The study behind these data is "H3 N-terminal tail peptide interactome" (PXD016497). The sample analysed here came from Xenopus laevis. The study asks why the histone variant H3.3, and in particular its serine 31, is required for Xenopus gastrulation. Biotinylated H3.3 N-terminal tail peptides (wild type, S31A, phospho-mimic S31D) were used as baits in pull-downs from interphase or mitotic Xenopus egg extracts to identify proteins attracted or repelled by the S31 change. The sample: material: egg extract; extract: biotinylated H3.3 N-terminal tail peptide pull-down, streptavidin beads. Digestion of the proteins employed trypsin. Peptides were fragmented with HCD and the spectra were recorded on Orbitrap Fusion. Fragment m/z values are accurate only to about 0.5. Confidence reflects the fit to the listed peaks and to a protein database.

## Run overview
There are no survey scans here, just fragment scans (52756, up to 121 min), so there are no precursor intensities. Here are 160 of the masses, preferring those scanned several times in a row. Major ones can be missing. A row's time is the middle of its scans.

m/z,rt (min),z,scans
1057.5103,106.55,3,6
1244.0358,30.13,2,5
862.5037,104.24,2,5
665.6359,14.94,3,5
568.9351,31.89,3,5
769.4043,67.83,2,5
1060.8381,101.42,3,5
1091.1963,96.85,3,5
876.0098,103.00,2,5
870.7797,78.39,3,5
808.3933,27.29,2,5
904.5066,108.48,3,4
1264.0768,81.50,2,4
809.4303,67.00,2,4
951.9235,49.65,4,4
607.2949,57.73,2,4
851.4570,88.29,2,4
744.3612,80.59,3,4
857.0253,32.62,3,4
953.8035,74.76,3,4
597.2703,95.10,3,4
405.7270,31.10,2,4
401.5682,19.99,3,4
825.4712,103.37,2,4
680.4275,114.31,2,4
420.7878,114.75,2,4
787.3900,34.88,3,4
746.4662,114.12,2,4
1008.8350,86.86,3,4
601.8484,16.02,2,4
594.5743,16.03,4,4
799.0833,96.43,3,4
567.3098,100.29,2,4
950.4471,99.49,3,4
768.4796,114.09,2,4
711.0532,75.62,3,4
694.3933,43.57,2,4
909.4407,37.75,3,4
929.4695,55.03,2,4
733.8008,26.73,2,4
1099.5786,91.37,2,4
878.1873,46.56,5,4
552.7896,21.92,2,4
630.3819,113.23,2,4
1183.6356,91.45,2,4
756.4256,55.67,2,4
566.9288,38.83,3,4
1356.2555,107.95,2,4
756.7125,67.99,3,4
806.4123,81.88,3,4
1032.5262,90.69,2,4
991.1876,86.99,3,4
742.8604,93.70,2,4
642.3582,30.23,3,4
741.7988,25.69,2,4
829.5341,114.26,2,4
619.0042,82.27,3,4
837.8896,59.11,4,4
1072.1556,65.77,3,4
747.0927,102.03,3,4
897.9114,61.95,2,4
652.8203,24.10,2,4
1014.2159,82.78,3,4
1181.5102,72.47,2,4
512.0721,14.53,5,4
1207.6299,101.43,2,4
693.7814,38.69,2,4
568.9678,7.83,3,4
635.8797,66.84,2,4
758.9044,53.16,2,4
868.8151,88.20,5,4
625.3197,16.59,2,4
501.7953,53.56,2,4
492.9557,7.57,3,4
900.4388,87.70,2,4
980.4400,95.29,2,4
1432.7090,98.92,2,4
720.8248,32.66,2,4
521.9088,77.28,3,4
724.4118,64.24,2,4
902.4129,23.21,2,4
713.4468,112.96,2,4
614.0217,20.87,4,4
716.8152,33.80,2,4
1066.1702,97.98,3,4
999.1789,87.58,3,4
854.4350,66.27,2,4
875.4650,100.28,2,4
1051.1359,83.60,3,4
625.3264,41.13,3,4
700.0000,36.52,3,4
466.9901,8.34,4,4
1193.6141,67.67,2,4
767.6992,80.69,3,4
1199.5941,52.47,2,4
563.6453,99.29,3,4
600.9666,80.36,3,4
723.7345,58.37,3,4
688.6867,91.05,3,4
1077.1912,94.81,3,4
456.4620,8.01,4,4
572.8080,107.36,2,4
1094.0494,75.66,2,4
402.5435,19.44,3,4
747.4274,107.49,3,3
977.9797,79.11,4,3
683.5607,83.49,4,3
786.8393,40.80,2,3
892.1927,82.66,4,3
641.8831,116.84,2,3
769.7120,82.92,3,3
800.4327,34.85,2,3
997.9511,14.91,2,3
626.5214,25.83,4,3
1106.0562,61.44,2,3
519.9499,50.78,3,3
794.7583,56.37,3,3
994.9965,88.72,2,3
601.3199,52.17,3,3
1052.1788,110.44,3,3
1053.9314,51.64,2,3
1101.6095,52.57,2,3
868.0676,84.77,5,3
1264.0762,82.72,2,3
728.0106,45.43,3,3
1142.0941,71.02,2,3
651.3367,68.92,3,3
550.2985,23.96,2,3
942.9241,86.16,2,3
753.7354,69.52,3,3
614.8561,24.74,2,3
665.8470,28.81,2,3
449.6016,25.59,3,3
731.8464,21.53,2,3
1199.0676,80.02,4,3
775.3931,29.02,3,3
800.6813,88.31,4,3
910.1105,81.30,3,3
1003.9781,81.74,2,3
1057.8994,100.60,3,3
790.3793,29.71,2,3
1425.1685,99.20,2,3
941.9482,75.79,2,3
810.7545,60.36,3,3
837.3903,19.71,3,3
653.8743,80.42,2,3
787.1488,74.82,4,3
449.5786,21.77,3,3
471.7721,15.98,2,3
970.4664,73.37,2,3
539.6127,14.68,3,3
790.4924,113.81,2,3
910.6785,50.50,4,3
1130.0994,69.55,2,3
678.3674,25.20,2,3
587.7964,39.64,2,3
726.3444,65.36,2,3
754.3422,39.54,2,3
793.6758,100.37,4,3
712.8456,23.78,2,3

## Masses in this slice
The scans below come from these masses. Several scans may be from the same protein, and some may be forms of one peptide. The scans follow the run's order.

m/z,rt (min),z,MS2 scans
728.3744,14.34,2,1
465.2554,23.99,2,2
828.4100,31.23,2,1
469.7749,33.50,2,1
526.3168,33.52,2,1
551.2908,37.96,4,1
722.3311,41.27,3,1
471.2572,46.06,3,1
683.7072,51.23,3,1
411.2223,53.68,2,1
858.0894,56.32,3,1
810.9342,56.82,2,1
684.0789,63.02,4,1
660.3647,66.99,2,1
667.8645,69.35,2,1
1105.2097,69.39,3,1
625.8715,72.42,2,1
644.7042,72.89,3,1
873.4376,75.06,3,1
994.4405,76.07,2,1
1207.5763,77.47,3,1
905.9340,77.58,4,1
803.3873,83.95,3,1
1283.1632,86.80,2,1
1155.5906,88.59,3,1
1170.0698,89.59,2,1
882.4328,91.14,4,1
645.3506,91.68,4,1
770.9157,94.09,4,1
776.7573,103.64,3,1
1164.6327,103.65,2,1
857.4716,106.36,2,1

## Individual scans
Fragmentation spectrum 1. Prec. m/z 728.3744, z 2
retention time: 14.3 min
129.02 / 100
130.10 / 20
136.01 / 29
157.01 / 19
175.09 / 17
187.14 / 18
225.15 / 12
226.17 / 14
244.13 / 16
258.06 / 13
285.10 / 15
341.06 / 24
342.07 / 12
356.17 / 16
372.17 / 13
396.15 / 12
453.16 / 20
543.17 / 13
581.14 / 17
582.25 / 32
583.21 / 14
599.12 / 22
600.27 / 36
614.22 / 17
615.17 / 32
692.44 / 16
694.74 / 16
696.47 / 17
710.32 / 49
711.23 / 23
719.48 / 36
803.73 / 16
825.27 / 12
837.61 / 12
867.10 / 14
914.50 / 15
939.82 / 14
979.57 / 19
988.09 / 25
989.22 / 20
Proposed peptide: KELPNQDQQIDK
Confidence: 55%
Competing matches: none in contention
Protein: Reticulocyte-binding protein 2 homolog a-like (LOC121397874, A0A8J1LQF3), if the peptide is right
Fragment assignments:
ion	m/z
y9²⁺	543.17
y10²⁺	600.27
b2	258.06
b5	582.25
b6	710.32
b7	825.27
y1-H2O	129.02
y2-H2O	244.13
y5-NH3	614.22
b6-H2O	692.44
p-H2O²⁺	719.48
b5+i	583.21
b6+i	711.23

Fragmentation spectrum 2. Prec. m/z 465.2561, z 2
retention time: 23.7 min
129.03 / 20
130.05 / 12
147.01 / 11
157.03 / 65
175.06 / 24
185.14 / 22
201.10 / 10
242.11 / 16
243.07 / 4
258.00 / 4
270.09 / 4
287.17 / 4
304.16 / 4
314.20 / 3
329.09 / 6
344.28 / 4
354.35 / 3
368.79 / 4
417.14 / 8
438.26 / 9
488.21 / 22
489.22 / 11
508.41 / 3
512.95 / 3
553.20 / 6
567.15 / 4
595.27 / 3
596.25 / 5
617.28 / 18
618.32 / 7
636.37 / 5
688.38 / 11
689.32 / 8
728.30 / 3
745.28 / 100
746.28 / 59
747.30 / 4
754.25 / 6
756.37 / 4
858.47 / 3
Proposed peptide: ALGAEALER
Confidence: 85%
Competing matches: AIGAEALER (confidence 15%)
Protein: Globin domain-containing protein (XELAEV_18045095mg, A0A974BZX8) (or a close relative)
Fragment assignments (best match):
ion	m/z
y1	175.06
y2	304.16
y3	417.14
y4	488.21
y5	617.28
y6	688.38
y7	745.28
y8	858.47
b2	185.14
b3	242.11
y2-NH3	287.17
y7-NH3	728.30
a2 or y1-H2O	157.03
y5+i	618.32
y7+i	746.28

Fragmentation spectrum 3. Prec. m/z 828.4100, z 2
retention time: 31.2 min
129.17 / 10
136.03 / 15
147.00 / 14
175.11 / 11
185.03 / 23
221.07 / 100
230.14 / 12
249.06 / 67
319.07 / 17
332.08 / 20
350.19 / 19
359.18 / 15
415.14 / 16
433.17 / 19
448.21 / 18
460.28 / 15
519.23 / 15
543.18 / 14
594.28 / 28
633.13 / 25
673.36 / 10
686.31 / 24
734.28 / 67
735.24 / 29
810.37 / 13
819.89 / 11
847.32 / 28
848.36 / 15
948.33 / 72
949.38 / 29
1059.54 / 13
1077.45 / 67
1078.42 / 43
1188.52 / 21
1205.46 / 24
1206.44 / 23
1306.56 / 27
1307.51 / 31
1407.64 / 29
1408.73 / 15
Proposed peptide: TFTTQETITNAETAK
Confidence: 99%
Competing matches: none in contention
Protein: Glucose-6-phosphate isomerase (gpi.L, A0A1L8GL32)
Fragment assignments:
ion	m/z
y1	147.00
y3	319.07
y4	448.21
y5	519.23
y6	633.13
y7	734.28
y8	847.32
y9	948.33
y10	1077.45
y11	1205.46
y12	1306.56
y13	1407.64
b2	249.06
b3	350.19
y8-H2O²⁺	415.14
y10-H2O	1059.54
y11-NH3	1188.52
y11-H2O²⁺	594.28
b3-H2O	332.08
b4-H2O	433.17
a2	221.07
y7+i	735.24
y8+i	848.36
y9+i	949.38
y10+i	1078.42
y13+i	1408.73

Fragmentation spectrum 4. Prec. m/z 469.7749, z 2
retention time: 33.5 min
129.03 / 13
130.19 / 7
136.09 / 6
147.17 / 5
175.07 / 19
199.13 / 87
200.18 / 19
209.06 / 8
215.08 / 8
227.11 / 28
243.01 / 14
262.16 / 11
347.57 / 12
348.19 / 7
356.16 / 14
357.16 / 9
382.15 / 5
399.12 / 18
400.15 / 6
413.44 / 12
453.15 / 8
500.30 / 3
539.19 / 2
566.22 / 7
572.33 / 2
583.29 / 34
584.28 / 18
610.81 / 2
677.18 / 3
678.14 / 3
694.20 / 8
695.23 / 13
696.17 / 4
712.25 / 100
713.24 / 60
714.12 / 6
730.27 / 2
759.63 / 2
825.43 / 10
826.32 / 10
Proposed peptide: LIELAHSR
Confidence: 99%
Competing matches: none in contention
Protein: Glucose-6-phosphate isomerase (gpi.L, A0A1L8GL32)
Fragment assignments:
ion	m/z
y1	175.07
y2	262.16
y3	399.12
y5	583.29
y6	712.25
y7	825.43
y7²⁺	413.44
b2	227.11
b3	356.16
y3-NH3	382.15
y4-NH3	453.15
y5-NH3	566.22
y6-NH3	695.23
b2-H2O	209.06
a2	199.13
y3+i	400.15
y5+i	584.28
y6-NH3+i	696.17
y6+i	713.24

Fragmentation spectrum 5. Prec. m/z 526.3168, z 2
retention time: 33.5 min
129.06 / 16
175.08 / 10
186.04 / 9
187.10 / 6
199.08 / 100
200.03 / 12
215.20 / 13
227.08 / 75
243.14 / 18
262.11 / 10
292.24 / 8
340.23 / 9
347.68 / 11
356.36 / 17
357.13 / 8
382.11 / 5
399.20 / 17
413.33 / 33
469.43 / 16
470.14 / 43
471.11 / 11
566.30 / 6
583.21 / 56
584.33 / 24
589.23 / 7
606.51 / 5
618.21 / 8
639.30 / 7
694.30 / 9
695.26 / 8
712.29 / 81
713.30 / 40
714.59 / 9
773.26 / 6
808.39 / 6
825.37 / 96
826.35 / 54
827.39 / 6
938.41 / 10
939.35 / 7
Compared with scan 4, the neutral mass is about 113.08 Da heavier. The peaks in common include scan 4's b2, y1, y2, y3, y5, y6, y7 and y7²⁺.
Proposed peptide: LLIELAHSR
Confidence: 99%
Competing matches: none in contention
Protein: Glucose-6-phosphate isomerase (gpi.L, A0A1L8GL32)
Fragment assignments:
ion	m/z
y1	175.08
y2	262.11
y3	399.20
y4	470.14
y5	583.21
y5²⁺	292.24
y6	712.29
y7	825.37
y7²⁺	413.33
y8	938.41
b2	227.08
b3	340.23
y3-NH3	382.11
y5-NH3	566.30
y6-H2O	694.30
y6-H2O²⁺	347.68
y7-NH3	808.39
a2	199.08
y4+i	471.11
y5+i	584.33
y6+i	713.30
y7+i	826.35
y8+i	939.35

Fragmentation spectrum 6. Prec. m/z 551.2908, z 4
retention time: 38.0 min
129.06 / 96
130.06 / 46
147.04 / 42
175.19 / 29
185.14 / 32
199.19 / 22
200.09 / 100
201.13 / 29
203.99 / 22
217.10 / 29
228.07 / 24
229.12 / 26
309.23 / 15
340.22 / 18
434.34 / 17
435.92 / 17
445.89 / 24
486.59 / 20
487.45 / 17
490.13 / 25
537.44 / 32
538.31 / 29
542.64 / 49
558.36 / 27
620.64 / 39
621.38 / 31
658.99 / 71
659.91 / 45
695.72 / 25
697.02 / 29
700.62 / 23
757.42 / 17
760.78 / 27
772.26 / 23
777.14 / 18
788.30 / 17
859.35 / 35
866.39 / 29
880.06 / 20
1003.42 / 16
Proposed peptide: NLDTSKENLIAHYKEELGK
Confidence: 99%
Competing matches: none in contention
Protein: Tax1 binding protein 1 S homeolog isoform X1 (tax1bp1.S, A0A8J1L236)
Fragment assignments:
ion	m/z
y1	147.04
y2	203.99
y7	866.39
y8	1003.42
y13²⁺	772.26
y15²⁺	880.06
y16³⁺	620.64
y17³⁺	658.99
y18³⁺	697.02
b2	228.07
b7	788.30
y1-H2O	129.06
a2	200.09
y9²⁺ or b14-H2O³⁺	537.44

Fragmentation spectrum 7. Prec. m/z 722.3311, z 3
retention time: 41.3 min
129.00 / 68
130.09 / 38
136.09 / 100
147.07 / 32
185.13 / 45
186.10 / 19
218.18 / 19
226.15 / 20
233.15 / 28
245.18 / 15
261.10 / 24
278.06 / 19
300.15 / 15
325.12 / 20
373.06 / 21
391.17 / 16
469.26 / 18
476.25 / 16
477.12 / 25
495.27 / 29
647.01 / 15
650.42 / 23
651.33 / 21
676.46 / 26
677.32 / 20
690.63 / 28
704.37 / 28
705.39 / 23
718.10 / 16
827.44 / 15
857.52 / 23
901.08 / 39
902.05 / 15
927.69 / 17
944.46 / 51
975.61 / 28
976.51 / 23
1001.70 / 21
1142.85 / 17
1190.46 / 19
Proposed peptide: YNSSDEDNVSQVRDFYVK
Confidence: 90%
Competing matches: none in contention
Protein: Catalase (XELAEV_18021919mg, A0A974HMY4)
Fragment assignments:
ion	m/z
y1	147.07
y6	827.44
y14²⁺	857.52
y15²⁺	901.08
y16²⁺	944.46
y17²⁺	1001.70
b2	278.06
y1-H2O	129.00
y3-H2O	391.17
b2-NH3	261.10
Y immonium	136.09

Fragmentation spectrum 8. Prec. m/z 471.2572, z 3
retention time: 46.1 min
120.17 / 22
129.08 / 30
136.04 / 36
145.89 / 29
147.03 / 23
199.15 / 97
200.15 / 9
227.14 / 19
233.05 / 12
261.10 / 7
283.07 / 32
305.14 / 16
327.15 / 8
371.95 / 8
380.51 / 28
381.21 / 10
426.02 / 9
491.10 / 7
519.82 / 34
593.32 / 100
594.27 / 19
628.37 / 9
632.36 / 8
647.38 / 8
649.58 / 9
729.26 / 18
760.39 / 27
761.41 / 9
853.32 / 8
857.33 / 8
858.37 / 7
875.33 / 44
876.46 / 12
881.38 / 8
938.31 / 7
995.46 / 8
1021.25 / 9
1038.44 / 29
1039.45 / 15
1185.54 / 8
Proposed peptide: LIFYDLRGEGTK
Confidence: 99%
Competing matches: none in contention
Protein: Lysine--tRNA ligase (kars1.L, A0A8J0UYY4)
Fragment assignments:
ion	m/z
y1	147.03
y3	305.14
y5	491.10
y6	647.38
y7	760.39
y7²⁺	380.51
y8	875.33
y9	1038.44
y9²⁺	519.82
y10	1185.54
y10²⁺	593.32
y11²⁺	649.58
b2	227.14
y1-H2O	129.08
y8-H2O	857.33
a2	199.15
F immonium	120.17
Y immonium	136.04
y7+i	761.41
y8+i	876.46
y9+i	1039.45

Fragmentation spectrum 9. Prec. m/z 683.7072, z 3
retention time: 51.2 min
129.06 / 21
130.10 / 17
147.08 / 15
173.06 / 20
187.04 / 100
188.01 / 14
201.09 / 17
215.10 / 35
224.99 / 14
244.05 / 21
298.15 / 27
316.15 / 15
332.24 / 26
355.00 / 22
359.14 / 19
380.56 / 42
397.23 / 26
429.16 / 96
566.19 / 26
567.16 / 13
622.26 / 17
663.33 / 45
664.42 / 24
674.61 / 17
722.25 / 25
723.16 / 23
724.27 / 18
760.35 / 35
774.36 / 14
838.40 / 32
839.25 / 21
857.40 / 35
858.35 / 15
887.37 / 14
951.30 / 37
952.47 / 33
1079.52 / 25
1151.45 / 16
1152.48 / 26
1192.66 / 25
Proposed peptide: KTYITDPPYIPPPPPQPK
Confidence: 99%
Competing matches: none in contention
Protein: LIM domain containing preferred translocation partner in lipoma L homeolog isoform X1 (lpp.L, A0A1L8GA84)
Fragment assignments:
ion	m/z
y1	147.08
y2	244.05
y3²⁺	187.04
y5	566.19
y6	663.33
y6²⁺	332.24
y7	760.35
y7²⁺	380.56
y8	857.40
y8²⁺	429.16
b6	722.25
b9	1079.52
b10	1192.66
y1-H2O	129.06
y8+i	858.35

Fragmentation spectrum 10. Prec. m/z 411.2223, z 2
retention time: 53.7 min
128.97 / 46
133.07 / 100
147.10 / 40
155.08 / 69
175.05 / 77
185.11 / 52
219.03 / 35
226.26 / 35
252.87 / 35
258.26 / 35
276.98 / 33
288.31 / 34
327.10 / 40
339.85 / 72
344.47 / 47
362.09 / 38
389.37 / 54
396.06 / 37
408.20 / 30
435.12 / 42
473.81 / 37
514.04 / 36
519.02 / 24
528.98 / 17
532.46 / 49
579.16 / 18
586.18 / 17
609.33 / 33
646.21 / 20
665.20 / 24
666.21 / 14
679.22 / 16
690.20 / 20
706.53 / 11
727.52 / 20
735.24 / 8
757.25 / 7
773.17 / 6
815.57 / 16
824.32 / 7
Proposed peptide: no confident match

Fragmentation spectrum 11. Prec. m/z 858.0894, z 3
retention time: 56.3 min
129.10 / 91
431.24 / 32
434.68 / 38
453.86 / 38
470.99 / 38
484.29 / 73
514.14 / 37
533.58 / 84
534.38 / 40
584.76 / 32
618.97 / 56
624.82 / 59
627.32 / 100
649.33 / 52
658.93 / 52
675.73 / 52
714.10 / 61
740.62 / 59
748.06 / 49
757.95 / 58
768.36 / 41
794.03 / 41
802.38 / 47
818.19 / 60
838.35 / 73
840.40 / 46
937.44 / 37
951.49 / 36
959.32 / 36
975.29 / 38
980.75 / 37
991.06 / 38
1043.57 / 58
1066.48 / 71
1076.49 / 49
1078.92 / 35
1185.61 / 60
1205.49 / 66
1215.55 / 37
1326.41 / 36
Proposed peptide: IREDLPNLDATEETDQISTHFK
Confidence: 90%
Competing matches: none in contention
Protein: Vacuolar protein sorting-associated protein 35 (vps35.S, Q5FWV1)
Fragment assignments:
ion	m/z
y3	431.24
y8	975.29
y9	1076.49
y10	1205.49
y17³⁺	649.33
y20³⁺	768.36
b4	514.14
b5	627.32
b7	838.35
b8	951.49
b9	1066.48

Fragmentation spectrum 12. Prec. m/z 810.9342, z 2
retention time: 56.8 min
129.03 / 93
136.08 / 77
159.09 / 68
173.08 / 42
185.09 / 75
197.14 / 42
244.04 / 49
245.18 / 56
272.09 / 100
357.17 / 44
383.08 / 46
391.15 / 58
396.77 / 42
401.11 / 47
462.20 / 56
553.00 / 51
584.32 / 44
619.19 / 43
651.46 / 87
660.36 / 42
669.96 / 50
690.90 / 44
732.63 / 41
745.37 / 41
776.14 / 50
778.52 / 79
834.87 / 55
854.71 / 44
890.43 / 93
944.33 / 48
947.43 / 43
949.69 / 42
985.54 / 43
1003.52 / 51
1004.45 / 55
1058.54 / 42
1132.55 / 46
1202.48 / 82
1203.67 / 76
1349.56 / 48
Proposed peptide: SALFAQLNQGETITK
Confidence: 99%
Competing matches: none in contention
Protein: Cyclase associated actin cytoskeleton regulatory protein 2 L homeolog isoform X1 (cap2.L, A0A8J0VMQ7)
Fragment assignments:
ion	m/z
y4	462.20
y7	776.14
y8	890.43
y9	1003.52
y11	1202.48
y12	1349.56
b2	159.09
b3	272.09
y1-H2O	129.03
b4-H2O	401.11
a3	244.04
y11+i	1203.67

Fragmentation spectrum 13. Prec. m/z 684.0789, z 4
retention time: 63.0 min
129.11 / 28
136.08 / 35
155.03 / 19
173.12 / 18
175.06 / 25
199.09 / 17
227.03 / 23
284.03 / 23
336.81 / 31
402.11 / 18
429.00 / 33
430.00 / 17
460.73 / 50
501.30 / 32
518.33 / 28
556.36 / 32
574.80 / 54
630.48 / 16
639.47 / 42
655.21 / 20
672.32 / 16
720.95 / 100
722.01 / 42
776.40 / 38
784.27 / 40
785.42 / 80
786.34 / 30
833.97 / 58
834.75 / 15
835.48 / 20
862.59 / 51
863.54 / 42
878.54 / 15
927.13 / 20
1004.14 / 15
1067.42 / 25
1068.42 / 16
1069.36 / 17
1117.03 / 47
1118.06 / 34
Proposed peptide: VTYHPEGPEGPEYEIDFTPPFRR
Confidence: 99%
Competing matches: none in contention
Protein: Lysine--tRNA ligase (kars1.L, A0A8J0UYY4)
Fragment assignments:
ion	m/z
y1	175.06
y5	672.32
y5²⁺	336.81
y7²⁺	460.73
y9²⁺	574.80
y10²⁺	639.47
y11²⁺	720.95
y12²⁺	785.42
y13²⁺	833.97
y13³⁺	556.36
y14²⁺	862.59
y15²⁺	927.13
y17²⁺	1004.14
y19²⁺	1117.03
b4	501.30
b7	784.27
b10	1067.42
y5-NH3	655.21
a2	173.12
Y immonium	136.08

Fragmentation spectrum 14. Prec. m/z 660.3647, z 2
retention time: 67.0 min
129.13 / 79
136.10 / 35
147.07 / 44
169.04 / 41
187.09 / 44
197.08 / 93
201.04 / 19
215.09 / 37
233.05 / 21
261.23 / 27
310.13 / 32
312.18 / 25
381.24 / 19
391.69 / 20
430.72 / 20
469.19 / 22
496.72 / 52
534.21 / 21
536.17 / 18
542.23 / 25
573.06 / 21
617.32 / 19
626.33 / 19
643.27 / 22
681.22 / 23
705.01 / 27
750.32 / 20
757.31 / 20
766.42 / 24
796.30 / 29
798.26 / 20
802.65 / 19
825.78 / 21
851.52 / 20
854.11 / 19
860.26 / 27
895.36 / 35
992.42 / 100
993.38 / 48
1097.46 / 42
Proposed peptide: ITLPVDFTTANK
Confidence: 99%
Competing matches: none in contention
Protein: a variant or close relative of Phosphoglycerate kinase (pgk1.L, Q6DD48)
Fragment assignments:
ion	m/z
y1	147.07
y2	261.23
y5	534.21
y6	681.22
y7	796.30
y8	895.36
y9	992.42
y9²⁺	496.72
b2	215.09
y1-H2O	129.13
b2-H2O	197.08
b3-H2O	310.13
a2	187.09
y9+i	993.38

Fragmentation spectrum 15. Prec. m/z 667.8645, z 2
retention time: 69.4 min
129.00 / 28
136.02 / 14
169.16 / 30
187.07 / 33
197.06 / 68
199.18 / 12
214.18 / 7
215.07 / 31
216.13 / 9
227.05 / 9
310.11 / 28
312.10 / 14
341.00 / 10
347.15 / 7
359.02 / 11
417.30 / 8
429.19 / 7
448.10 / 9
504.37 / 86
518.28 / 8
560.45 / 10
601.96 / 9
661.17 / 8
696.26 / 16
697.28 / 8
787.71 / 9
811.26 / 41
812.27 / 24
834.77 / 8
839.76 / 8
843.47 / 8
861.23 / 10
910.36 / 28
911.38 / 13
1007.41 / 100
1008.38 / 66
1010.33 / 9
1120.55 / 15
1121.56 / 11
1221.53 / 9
Proposed peptide: ITLPVDFTTAEK
Confidence: 99%
Competing matches: none in contention
Protein: Phosphoglycerate kinase (pgk1.L, Q6DD48)
Fragment assignments:
ion	m/z
y3	347.15
y4	448.10
y6	696.26
y7	811.26
y8	910.36
y9	1007.41
y9²⁺	504.37
y10	1120.55
y11	1221.53
b2	215.07
y1-H2O	129.00
b2-H2O	197.06
b3-H2O	310.11
a2	187.07
y6+i	697.28
y7+i	812.27
y8+i	911.38
y9+i	1008.38
y10+i	1121.56

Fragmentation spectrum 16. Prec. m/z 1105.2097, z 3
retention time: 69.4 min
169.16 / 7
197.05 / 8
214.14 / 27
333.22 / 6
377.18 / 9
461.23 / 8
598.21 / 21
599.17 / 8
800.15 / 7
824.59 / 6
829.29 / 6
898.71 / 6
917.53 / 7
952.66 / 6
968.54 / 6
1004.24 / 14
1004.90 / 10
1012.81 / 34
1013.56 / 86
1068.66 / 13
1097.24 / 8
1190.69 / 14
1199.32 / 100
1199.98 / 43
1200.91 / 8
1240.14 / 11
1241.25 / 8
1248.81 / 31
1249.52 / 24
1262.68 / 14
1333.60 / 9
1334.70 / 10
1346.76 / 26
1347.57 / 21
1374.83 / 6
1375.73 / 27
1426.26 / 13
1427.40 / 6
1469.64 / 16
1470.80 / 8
Proposed peptide: VNYSTGPVVWGEPGTNGQHAFYQLIHQGTR
Confidence: 99%
Competing matches: none in contention
Protein: Glucose-6-phosphate isomerase (gpi.L, A0A1L8GL32)
Fragment assignments:
ion	m/z
y3	333.22
y4	461.23
y5	598.21
y7	824.59
y8	952.66
y10	1262.68
y11	1333.60
y12	1470.80
y18²⁺	1012.81
y21²⁺	1199.32
y22²⁺	1248.81
y24²⁺	1346.76
y27²⁺	1469.64
b2	214.14
b3	377.18
b9	917.53
y18-H2O²⁺	1004.24
y19-H2O²⁺	1068.66
y20-H2O²⁺	1097.24
b2-NH3	197.05
y5+i	599.17

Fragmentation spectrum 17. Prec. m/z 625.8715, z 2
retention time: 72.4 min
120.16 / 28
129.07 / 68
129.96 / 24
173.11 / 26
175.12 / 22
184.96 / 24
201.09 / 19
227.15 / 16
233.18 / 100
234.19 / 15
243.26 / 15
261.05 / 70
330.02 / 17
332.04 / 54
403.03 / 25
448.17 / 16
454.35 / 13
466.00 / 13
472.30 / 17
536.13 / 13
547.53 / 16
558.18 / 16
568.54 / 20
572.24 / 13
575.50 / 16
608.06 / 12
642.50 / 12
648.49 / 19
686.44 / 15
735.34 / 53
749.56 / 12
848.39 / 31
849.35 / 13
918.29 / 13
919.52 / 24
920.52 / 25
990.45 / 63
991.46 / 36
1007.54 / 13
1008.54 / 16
Proposed peptide: FLAAISTVLTSK
Confidence: 99%
Competing matches: none in contention
Protein: Globin domain-containing protein (XELAEV_18045095mg, A0A974BZX8)
Fragment assignments:
ion	m/z
y4	448.17
y7	735.34
y8	848.39
y9	919.52
y10	990.45
b2	261.05
b3	332.04
b4	403.03
y1-H2O	129.07
a2	233.18
y8+i	849.35
y10+i	991.46

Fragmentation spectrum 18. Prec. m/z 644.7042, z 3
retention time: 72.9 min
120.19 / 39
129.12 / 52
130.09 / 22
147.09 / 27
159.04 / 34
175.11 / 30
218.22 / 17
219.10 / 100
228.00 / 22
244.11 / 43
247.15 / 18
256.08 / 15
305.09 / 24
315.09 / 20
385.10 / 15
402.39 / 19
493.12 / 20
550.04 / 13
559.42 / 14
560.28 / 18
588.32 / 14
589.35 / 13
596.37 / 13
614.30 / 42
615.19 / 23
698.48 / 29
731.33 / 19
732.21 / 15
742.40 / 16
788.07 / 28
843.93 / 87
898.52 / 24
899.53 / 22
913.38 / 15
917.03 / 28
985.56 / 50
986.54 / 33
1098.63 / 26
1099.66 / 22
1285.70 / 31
Proposed peptide: VFSSVQWLSGVKPVLSAK
Confidence: 99%
Competing matches: none in contention
Protein: (E3-independent) E2 ubiquitin-conjugating enzyme (XELAEV_18044094mg, A0A974BYU7)
Fragment assignments:
ion	m/z
y1	147.09
y2	218.22
y3	305.09
y6	614.30
y7	742.40
y9	898.52
y10	985.56
y10²⁺	493.12
y11	1098.63
y11²⁺	550.04
y16²⁺	843.93
y17²⁺	917.03
b2	247.15
y1-H2O	129.12
a2	219.10
F immonium	120.19
W immonium	159.04
y10+i	986.54
y11+i	1099.66

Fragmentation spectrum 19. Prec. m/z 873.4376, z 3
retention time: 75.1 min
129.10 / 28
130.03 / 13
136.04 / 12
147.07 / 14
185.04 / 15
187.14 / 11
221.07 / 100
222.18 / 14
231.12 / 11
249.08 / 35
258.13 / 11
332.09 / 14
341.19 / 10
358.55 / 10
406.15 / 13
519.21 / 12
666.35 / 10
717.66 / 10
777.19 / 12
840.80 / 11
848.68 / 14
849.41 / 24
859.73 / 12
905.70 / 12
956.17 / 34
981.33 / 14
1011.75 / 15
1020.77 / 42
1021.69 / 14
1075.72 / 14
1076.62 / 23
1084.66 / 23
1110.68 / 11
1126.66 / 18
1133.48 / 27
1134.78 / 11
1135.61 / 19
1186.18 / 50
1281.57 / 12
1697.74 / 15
Relative to scan 3, this peptide measures about 962.49 Da heavier. The peaks in common include scan 3's b2 and y1. Shifted by that mass: scan 3's y3 to 1281.57 (y11 here).
Proposed peptide: TFTTQETITNAETAKEWFLTSAK
Confidence: 99%
Competing matches: none in contention
Protein: Glucose-6-phosphate isomerase (gpi.L, A0A1L8GL32)
Fragment assignments:
ion	m/z
y1	147.07
y4	406.15
y5	519.21
y6	666.35
y8	981.33
y11	1281.57
y15²⁺	849.41
y16²⁺	905.70
y17²⁺	956.17
y18²⁺	1020.77
y19²⁺	1084.66
y20²⁺	1134.78
b2	249.08
y1-H2O	129.10
y18-H2O²⁺	1011.75
y19-H2O²⁺	1075.72
b2-H2O	231.12
b3-H2O	332.09
a2	221.07

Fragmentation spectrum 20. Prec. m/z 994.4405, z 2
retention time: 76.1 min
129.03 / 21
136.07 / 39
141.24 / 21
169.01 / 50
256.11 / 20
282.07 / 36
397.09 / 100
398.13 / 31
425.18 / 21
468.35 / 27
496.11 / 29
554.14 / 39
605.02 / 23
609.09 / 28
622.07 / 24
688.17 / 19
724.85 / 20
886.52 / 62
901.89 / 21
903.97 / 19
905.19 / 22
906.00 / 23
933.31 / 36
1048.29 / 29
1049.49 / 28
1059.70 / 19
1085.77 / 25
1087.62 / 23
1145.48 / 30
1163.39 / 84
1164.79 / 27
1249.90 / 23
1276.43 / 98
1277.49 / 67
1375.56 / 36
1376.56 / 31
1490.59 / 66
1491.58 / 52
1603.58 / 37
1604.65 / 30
Proposed peptide: SEPALDVIDDYSEYESR
Confidence: 99%
Competing matches: none in contention
Protein: MGC68999 protein (MGC68999, Q7T0T8)
Fragment assignments:
ion	m/z
y4	554.14
y7	933.31
y8	1048.29
y9	1163.39
y10	1276.43
y11	1375.56
y11²⁺	688.17
y12	1490.59
y13	1603.58
y15²⁺	886.52
Y immonium	136.07
y10+i	1277.49
y11+i	1376.56
y12+i	1491.58
y13+i	1604.65

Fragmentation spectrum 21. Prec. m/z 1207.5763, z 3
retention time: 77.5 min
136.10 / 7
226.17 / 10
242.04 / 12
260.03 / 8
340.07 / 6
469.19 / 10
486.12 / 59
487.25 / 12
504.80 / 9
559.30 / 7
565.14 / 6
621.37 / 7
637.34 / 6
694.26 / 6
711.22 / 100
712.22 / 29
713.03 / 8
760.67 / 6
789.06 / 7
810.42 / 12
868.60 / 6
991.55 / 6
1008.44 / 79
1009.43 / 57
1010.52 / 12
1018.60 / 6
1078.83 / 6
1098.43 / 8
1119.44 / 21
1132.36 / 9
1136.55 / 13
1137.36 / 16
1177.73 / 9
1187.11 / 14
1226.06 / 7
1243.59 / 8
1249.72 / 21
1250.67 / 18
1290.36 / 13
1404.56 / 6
Proposed peptide: TSAYESIDQHGTLYDNFTDNVLQPTVPQPNQK
Confidence: 90%
Competing matches: none in contention
Protein: Phosphatidylinositol-binding clathrin assembly protein (picalml.L, A0A8J1LHX3)
Fragment assignments:
ion	m/z
y4	486.12
y6	711.22
y7	810.42
y9	1008.44
y9²⁺	504.80
y10	1136.55
y11	1249.72
b3	260.03
b10	1132.36
b12	1290.36
b20²⁺	1137.36
y4-NH3	469.19
y6-NH3	694.26
y9-NH3	991.55
y10-NH3	1119.44
b3-H2O	242.04
b21-H2O²⁺ or b21-NH3²⁺	1177.73
Y immonium	136.10
y4+i	487.25
y6+i	712.22
y9+i	1009.43
y11+i	1250.67

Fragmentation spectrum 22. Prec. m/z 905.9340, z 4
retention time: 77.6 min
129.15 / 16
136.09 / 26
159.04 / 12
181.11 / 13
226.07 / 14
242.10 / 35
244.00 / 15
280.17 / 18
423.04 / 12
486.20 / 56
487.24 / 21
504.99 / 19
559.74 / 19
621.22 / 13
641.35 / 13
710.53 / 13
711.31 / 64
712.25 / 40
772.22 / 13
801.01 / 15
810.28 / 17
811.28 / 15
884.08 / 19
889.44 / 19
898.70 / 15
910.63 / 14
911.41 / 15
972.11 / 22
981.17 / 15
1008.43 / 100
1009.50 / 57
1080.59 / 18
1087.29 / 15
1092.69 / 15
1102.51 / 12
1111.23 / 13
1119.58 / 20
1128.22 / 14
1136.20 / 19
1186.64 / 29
Same neutral mass as scan 21, at another charge and at about the same time. Recurring here: scan 21's y4, y6, y7 and y9.
Proposed peptide: TSAYESIDQHGTLYDNFTDNVLQPTVPQPNQK
Confidence: 90%
Competing matches: none in contention
Protein: Phosphatidylinositol-binding clathrin assembly protein (picalml.L, A0A8J1LHX3)
Fragment assignments:
ion	m/z
y4	486.20
y6	711.31
y7	810.28
y8	911.41
y9	1008.43
b4	423.04
b16²⁺	898.70
b17²⁺	972.11
b21²⁺	1186.64
y10-NH3	1119.58
b3-H2O	242.10
b6-H2O	621.22
b16-H2O²⁺	889.44
Y immonium	136.09
y4+i	487.24
y9+i	1009.50

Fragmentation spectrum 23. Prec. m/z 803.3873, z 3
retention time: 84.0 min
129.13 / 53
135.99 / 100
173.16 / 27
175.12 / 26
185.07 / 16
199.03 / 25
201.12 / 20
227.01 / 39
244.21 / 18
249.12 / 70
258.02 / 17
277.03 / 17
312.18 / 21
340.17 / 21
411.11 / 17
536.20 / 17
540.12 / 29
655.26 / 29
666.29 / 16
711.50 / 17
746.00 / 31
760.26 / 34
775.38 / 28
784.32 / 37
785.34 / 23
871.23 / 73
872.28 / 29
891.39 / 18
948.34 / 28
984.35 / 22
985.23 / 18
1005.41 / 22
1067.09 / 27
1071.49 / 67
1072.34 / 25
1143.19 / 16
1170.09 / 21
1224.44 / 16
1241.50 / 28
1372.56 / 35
Proposed peptide: LYPELEQYMGLSLSEDEVHR
Confidence: 99%
Competing matches: none in contention
Protein: MGC81274 protein (sdcbp.L, Q66JA3)
Fragment assignments:
ion	m/z
y1	175.12
y2	312.18
y3	411.11
y4	540.12
y5	655.26
y6	784.32
y7	871.23
y8	984.35
y9	1071.49
y9²⁺	536.20
y11	1241.50
y12	1372.56
y18³⁺	711.50
b2	277.03
b10	1224.44
b13-H2O²⁺	760.26
a2	249.12
Y immonium	135.99
y6+i	785.34
y7+i	872.28
y9+i	1072.34

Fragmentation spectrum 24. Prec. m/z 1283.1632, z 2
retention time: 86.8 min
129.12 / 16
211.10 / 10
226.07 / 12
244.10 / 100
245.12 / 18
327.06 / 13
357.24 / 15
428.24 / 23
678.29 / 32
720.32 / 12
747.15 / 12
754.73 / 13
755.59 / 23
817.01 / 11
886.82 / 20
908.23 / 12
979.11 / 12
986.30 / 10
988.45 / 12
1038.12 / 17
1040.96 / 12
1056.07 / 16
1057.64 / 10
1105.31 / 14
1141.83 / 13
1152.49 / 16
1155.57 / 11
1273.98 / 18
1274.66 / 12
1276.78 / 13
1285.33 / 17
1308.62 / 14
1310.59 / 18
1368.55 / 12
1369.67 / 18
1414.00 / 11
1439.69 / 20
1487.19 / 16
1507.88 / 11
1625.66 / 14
Proposed peptide: NIVEAAAVRDISEASVFDSYALPK
Confidence: 90%
Competing matches: none in contention
Protein: 40S ribosomal protein S26 (rps26.S, A0A8J0UKA4)
Fragment assignments:
ion	m/z
y2	244.10
y3	357.24
y4	428.24
y6	678.29
b3	327.06
b11	1152.49
b13	1368.55
b14	1439.69
b14²⁺	720.32
b16	1625.66
y1-H2O	129.12
y2-H2O	226.07
y12-H2O	1308.62
b2-NH3	211.10
p-H2O²⁺	1273.98

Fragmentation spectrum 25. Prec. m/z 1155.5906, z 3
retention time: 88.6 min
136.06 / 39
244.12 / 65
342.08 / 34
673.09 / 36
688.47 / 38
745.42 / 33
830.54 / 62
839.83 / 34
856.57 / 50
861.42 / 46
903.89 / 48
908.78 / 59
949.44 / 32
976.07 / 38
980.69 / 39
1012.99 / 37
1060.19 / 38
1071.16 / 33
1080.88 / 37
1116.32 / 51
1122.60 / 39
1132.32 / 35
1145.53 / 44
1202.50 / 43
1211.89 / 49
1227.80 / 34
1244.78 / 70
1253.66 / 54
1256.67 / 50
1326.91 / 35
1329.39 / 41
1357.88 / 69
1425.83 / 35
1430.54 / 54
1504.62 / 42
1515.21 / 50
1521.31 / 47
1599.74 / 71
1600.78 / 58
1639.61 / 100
Proposed peptide: VIQAQTTFSANPVNPAILPAASAATAQYGGM(ox)YPK
Confidence: 60%
Competing matches: none in contention
Protein: MGC81274 protein (sdcbp.L, Q66JA3), if the peptide is right
Fragment assignments:
ion	m/z
y2	244.12
y11	1202.50
y16	1599.74
y19²⁺	949.44
b23²⁺	1132.32
b26²⁺	1253.66
b26-H2O²⁺ or y25²⁺	1244.78
Y immonium	136.06
y16+i	1600.78

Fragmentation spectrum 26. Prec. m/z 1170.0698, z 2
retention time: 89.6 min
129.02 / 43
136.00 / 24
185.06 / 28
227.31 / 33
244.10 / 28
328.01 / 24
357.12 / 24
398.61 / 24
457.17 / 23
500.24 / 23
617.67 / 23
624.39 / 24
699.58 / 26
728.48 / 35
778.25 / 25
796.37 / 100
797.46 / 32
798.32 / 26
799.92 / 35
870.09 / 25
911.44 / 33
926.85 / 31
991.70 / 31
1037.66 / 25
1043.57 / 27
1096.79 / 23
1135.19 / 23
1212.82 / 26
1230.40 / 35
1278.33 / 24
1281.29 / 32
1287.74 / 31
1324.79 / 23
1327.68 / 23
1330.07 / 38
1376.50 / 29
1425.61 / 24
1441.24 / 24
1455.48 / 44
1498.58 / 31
Proposed peptide: LLTEEAAIDEETLDPNQYFK
Confidence: 90%
Competing matches: none in contention
Protein: Lysine--tRNA ligase (kars1.L, A0A8J0UYY4)
Fragment assignments:
ion	m/z
y5	699.58
y6	796.37
y7	911.44
y12	1498.58
b2	227.31
b3	328.01
b7	728.48
y1-H2O	129.02
y6-H2O	778.25
y3 or b4	457.17
Y immonium	136.00
y6+i	797.46

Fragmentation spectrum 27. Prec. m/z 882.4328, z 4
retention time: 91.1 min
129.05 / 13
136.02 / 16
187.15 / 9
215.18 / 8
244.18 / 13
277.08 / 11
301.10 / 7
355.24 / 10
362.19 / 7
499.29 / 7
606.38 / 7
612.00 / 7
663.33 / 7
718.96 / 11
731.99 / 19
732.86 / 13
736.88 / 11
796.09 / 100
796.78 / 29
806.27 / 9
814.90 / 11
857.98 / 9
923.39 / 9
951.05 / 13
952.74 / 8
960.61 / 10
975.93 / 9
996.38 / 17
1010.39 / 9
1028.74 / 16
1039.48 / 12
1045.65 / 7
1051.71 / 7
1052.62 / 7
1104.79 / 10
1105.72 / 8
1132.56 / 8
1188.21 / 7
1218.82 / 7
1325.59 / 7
Proposed peptide: LTGTLDSNRSIYDVFELEFNDGAYSLKDGTGK isolated at M+1
Confidence: 90%
Competing matches: none in contention
Protein: Fascin (FSCN1, Q6AZJ6)
Fragment assignments:
ion	m/z
y4	362.19
y10	1039.48
y12²⁺	606.38
y13	1325.59
y13²⁺	663.33
y14²⁺	736.88
y16²⁺	857.98
y18²⁺	996.38
y26³⁺	975.93
y30³⁺	1104.79
b2	215.18
b6²⁺	301.10
b13²⁺	718.96
y1-H2O	129.05
b4-H2O	355.24
a3	244.18
a2 or y2-NH3	187.15
Y immonium	136.02

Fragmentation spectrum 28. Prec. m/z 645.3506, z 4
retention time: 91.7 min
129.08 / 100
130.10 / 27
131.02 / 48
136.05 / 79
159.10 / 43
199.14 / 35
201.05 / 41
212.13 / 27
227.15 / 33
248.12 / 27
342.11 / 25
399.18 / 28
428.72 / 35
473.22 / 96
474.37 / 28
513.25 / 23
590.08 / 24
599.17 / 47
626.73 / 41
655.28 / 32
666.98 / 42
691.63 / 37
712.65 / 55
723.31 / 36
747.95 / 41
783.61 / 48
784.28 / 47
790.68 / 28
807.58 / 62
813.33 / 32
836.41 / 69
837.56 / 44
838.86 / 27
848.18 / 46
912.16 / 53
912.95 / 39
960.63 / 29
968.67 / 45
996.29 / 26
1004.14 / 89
Proposed peptide: ASADVKALGAEALERLFLSYPQTK
Confidence: 99%
Competing matches: none in contention
Protein: Globin domain-containing protein (XELAEV_18045095mg, A0A974BZX8)
Fragment assignments:
ion	m/z
y2	248.12
y4	473.22
y6	723.31
y7	836.41
y12²⁺	747.95
y13²⁺	783.61
y14²⁺	848.18
y16²⁺	912.16
y17²⁺	968.67
y18²⁺	1004.14
y19³⁺	712.65
y22³⁺	807.58
b2	159.10
b9	813.33
b13²⁺	599.17
y1-H2O	129.08
y14-H2O²⁺	838.86
b3-H2O	212.13
a2	131.02
Y immonium	136.05
y4+i	474.37
y7+i	837.56

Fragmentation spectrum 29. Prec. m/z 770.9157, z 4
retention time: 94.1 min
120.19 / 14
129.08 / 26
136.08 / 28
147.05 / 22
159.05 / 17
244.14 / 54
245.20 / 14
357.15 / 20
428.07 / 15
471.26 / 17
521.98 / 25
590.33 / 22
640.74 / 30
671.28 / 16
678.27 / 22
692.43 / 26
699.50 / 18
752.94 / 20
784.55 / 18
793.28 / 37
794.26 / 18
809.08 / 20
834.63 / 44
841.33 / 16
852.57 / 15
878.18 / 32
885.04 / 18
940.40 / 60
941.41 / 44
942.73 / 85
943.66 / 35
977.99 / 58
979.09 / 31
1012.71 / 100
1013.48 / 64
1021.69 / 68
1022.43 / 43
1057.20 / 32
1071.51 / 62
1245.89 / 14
Against scan 24, the neutral mass is about 515.32 Da heavier. Shared peaks include that scan's y2, y3 and y6. Shifted by that mass, divided by the ion's charge: scan 24's b14²⁺ to 977.99 (b18²⁺ here).
Proposed peptide: FVIRNIVEAAAVRDISEASVFDSYALPK
Confidence: 99%
Competing matches: none in contention
Protein: 40S ribosomal protein S26 (rps26.S, A0A8J0UKA4)
Fragment assignments:
ion	m/z
y1	147.05
y2	244.14
y3	357.15
y6	678.27
y7	793.28
y8	940.40
b9²⁺	521.98
b15²⁺	834.63
b16²⁺	878.18
b17²⁺	942.73
b18²⁺	977.99
b19²⁺	1021.69
b20²⁺	1071.51
b23²⁺	1245.89
b24³⁺	885.04
y1-H2O	129.08
y9-NH3	1022.43
b19-H2O²⁺	1012.71
Y immonium	136.08
y7+i	794.26
y8+i	941.41

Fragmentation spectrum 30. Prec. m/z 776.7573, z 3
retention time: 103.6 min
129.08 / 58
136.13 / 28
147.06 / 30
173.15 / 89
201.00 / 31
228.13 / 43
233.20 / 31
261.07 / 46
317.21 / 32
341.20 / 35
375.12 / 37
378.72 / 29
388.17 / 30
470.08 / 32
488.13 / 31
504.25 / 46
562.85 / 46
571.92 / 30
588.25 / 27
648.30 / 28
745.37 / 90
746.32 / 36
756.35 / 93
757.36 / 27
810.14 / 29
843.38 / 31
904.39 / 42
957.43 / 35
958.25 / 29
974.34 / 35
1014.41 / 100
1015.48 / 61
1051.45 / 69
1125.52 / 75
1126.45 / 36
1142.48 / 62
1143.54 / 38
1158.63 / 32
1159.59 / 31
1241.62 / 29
Proposed peptide: SIDNGIFVQLVQGNSPASLAGLK
Confidence: 99%
Competing matches: none in contention
Protein: MGC81274 protein (sdcbp.L, Q66JA3)
Fragment assignments:
ion	m/z
y1	147.06
y3	317.21
y4	388.17
y6	588.25
y8	756.35
y8²⁺	378.72
y9	843.38
y10	957.43
y11	1014.41
y12	1142.48
y12²⁺	571.92
y13	1241.62
b2	201.00
b9	974.34
y1-H2O	129.08
b5-NH3	470.08
a2	173.15
y8+i	757.36
y11+i	1015.48
y12+i	1143.54

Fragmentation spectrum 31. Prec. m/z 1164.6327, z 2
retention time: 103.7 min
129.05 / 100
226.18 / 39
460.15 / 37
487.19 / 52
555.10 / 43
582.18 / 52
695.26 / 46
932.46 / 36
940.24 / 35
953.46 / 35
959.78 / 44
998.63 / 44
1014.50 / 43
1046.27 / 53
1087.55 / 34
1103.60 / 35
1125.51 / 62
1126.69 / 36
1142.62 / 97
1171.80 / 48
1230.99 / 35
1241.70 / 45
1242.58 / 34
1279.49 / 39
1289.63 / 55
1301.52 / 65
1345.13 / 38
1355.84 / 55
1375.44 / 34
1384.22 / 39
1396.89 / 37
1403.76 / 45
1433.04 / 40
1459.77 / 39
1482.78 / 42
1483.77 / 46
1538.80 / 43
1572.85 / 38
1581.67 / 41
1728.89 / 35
Same neutral mass as scan 30, in a different charge state and at about the same time. The peaks in common include scan 30's y11, y12 and y13.
Proposed peptide: SIDNGIFVQLVQGNSPASLAGLK
Confidence: 90%
Competing matches: none in contention
Protein: MGC81274 protein (sdcbp.L, Q66JA3)
Fragment assignments:
ion	m/z
y11	1014.50
y12	1142.62
y13	1241.70
y15	1482.78
y16	1581.67
y17	1728.89
b5	487.19
b10	1087.55
b15	1572.85
y1-H2O	129.05
b6-H2O	582.18
y13+i	1242.58
y15+i	1483.77

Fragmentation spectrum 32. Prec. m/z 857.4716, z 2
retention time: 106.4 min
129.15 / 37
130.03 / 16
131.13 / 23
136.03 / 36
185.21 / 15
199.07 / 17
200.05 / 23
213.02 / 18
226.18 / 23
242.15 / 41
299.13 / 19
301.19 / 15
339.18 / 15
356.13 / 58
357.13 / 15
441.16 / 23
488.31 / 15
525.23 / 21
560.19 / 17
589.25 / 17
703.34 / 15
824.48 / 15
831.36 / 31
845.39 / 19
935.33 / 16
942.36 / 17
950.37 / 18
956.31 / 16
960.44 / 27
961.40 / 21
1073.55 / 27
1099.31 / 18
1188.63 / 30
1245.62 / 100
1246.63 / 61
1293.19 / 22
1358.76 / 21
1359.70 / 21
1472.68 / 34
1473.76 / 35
Proposed peptide: LQNIGDLEELTSLLR
Confidence: 99%
Competing matches: none in contention
Protein: Calponin-homology (CH) domain-containing protein (XELAEV_18010336mg, A0A974DUB4)
Fragment assignments:
ion	m/z
y4	488.31
y5	589.25
y7	831.36
y8	960.44
y9	1073.55
y10	1188.63
y11	1245.62
y12	1358.76
y13	1472.68
b2	242.15
b3	356.13
b3-NH3	339.18
a4	441.16
b3+i	357.13
y8+i	961.40
y11+i	1246.63
y12+i	1359.70
y13+i	1473.76

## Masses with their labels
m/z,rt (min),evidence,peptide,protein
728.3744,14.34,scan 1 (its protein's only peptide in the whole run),KELPNQDQQIDK (uncertain),"Reticulocyte-binding protein 2 homolog a-like (A0A8J1LQF3), if the peptide is right (rests on one peptide)"
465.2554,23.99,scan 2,ALGAEALER,Globin domain-containing protein (A0A974BZX8) (or a close relative)
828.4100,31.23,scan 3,TFTTQETITNAETAK,gpi.L
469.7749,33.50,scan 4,LIELAHSR,gpi.L
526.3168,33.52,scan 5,LLIELAHSR,gpi.L
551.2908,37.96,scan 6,NLDTSKENLIAHYKEELGK,tax1bp1.S
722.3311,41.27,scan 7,YNSSDEDNVSQVRDFYVK,Catalase (A0A974HMY4)
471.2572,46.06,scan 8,LIFYDLRGEGTK,kars1.L
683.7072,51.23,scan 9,KTYITDPPYIPPPPPQPK,lpp.L
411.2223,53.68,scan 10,unassigned,-
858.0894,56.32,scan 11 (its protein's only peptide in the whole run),IREDLPNLDATEETDQISTHFK,vps35.S (rests on one peptide)
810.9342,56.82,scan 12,SALFAQLNQGETITK,cap2.L
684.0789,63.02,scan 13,VTYHPEGPEGPEYEIDFTPPFRR,kars1.L
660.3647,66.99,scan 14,ITLPVDFTTANK,a variant or close relative of pgk1.L
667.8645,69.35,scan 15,ITLPVDFTTAEK,pgk1.L
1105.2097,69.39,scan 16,VNYSTGPVVWGEPGTNGQHAFYQLIHQGTR,gpi.L
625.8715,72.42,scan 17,FLAAISTVLTSK,Globin domain-containing protein (A0A974BZX8)
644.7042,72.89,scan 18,VFSSVQWLSGVKPVLSAK,(E3-independent) E2 ubiquitin-conjugating enzyme (A0A974BYU7)
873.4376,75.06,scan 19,TFTTQETITNAETAKEWFLTSAK,gpi.L
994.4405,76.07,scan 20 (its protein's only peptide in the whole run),SEPALDVIDDYSEYESR,MGC68999 protein (Q7T0T8) (rests on one peptide)
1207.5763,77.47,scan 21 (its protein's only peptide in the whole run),TSAYESIDQHGTLYDNFTDNVLQPTVPQPNQK,picalml.L (rests on one peptide)
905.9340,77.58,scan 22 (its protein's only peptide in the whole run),TSAYESIDQHGTLYDNFTDNVLQPTVPQPNQK,picalml.L (rests on one peptide)
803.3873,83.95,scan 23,LYPELEQYMGLSLSEDEVHR,sdcbp.L
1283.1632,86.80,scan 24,NIVEAAAVRDISEASVFDSYALPK,rps26.S
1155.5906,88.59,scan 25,VIQAQTTFSANPVNPAILPAASAATAQYGGM(ox)YPK (uncertain),"sdcbp.L, if the peptide is right"
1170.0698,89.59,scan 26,LLTEEAAIDEETLDPNQYFK,kars1.L
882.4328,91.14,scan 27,LTGTLDSNRSIYDVFELEFNDGAYSLKDGTGK isolated at M+1,FSCN1
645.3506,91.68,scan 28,ASADVKALGAEALERLFLSYPQTK,Globin domain-containing protein (A0A974BZX8)
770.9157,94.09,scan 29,FVIRNIVEAAAVRDISEASVFDSYALPK,rps26.S
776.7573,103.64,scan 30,SIDNGIFVQLVQGNSPASLAGLK,sdcbp.L
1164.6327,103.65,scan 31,SIDNGIFVQLVQGNSPASLAGLK,sdcbp.L
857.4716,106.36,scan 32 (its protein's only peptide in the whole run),LQNIGDLEELTSLLR,Calponin-homology (CH) domain-containing protein (A0A974DUB4) (rests on one peptide)

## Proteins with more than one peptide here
- Scans 2, 17 and 28: 3 peptides of Globin domain-containing protein (XELAEV_18045095mg, A0A974BZX8). These scans cover residues 18-41 and 126-137 of its 139 residues. 1 of the peptides could also come from a close relative.
- Scans 3, 4, 5, 16 and 19: 5 peptides of Glucose-6-phosphate isomerase (gpi.L, A0A1L8GL32). These scans cover residues 66-74, 211-233 and 370-399 of its 553 residues.
- Scans 8, 13 and 26: 3 peptides of Lysine--tRNA ligase (kars1.L, A0A8J0UYY4). These scans cover residues 45-64, 127-138 and 356-378 of its 578 residues.
- Scans 14 and 15: 2 peptides of Phosphoglycerate kinase (pgk1.L, Q6DD48) or of its close relatives.
- Scans 23, 30 and 31: 2 peptides of MGC81274 protein (sdcbp.L, Q66JA3). These scans cover residues 49-68 and 128-150 of its 295 residues. Scan 25 may belong here too.
- Scans 24 and 29: 2 peptides of 40S ribosomal protein S26 (rps26.S, A0A8J0UKA4). These scans cover residues 51-78 of its 127 residues.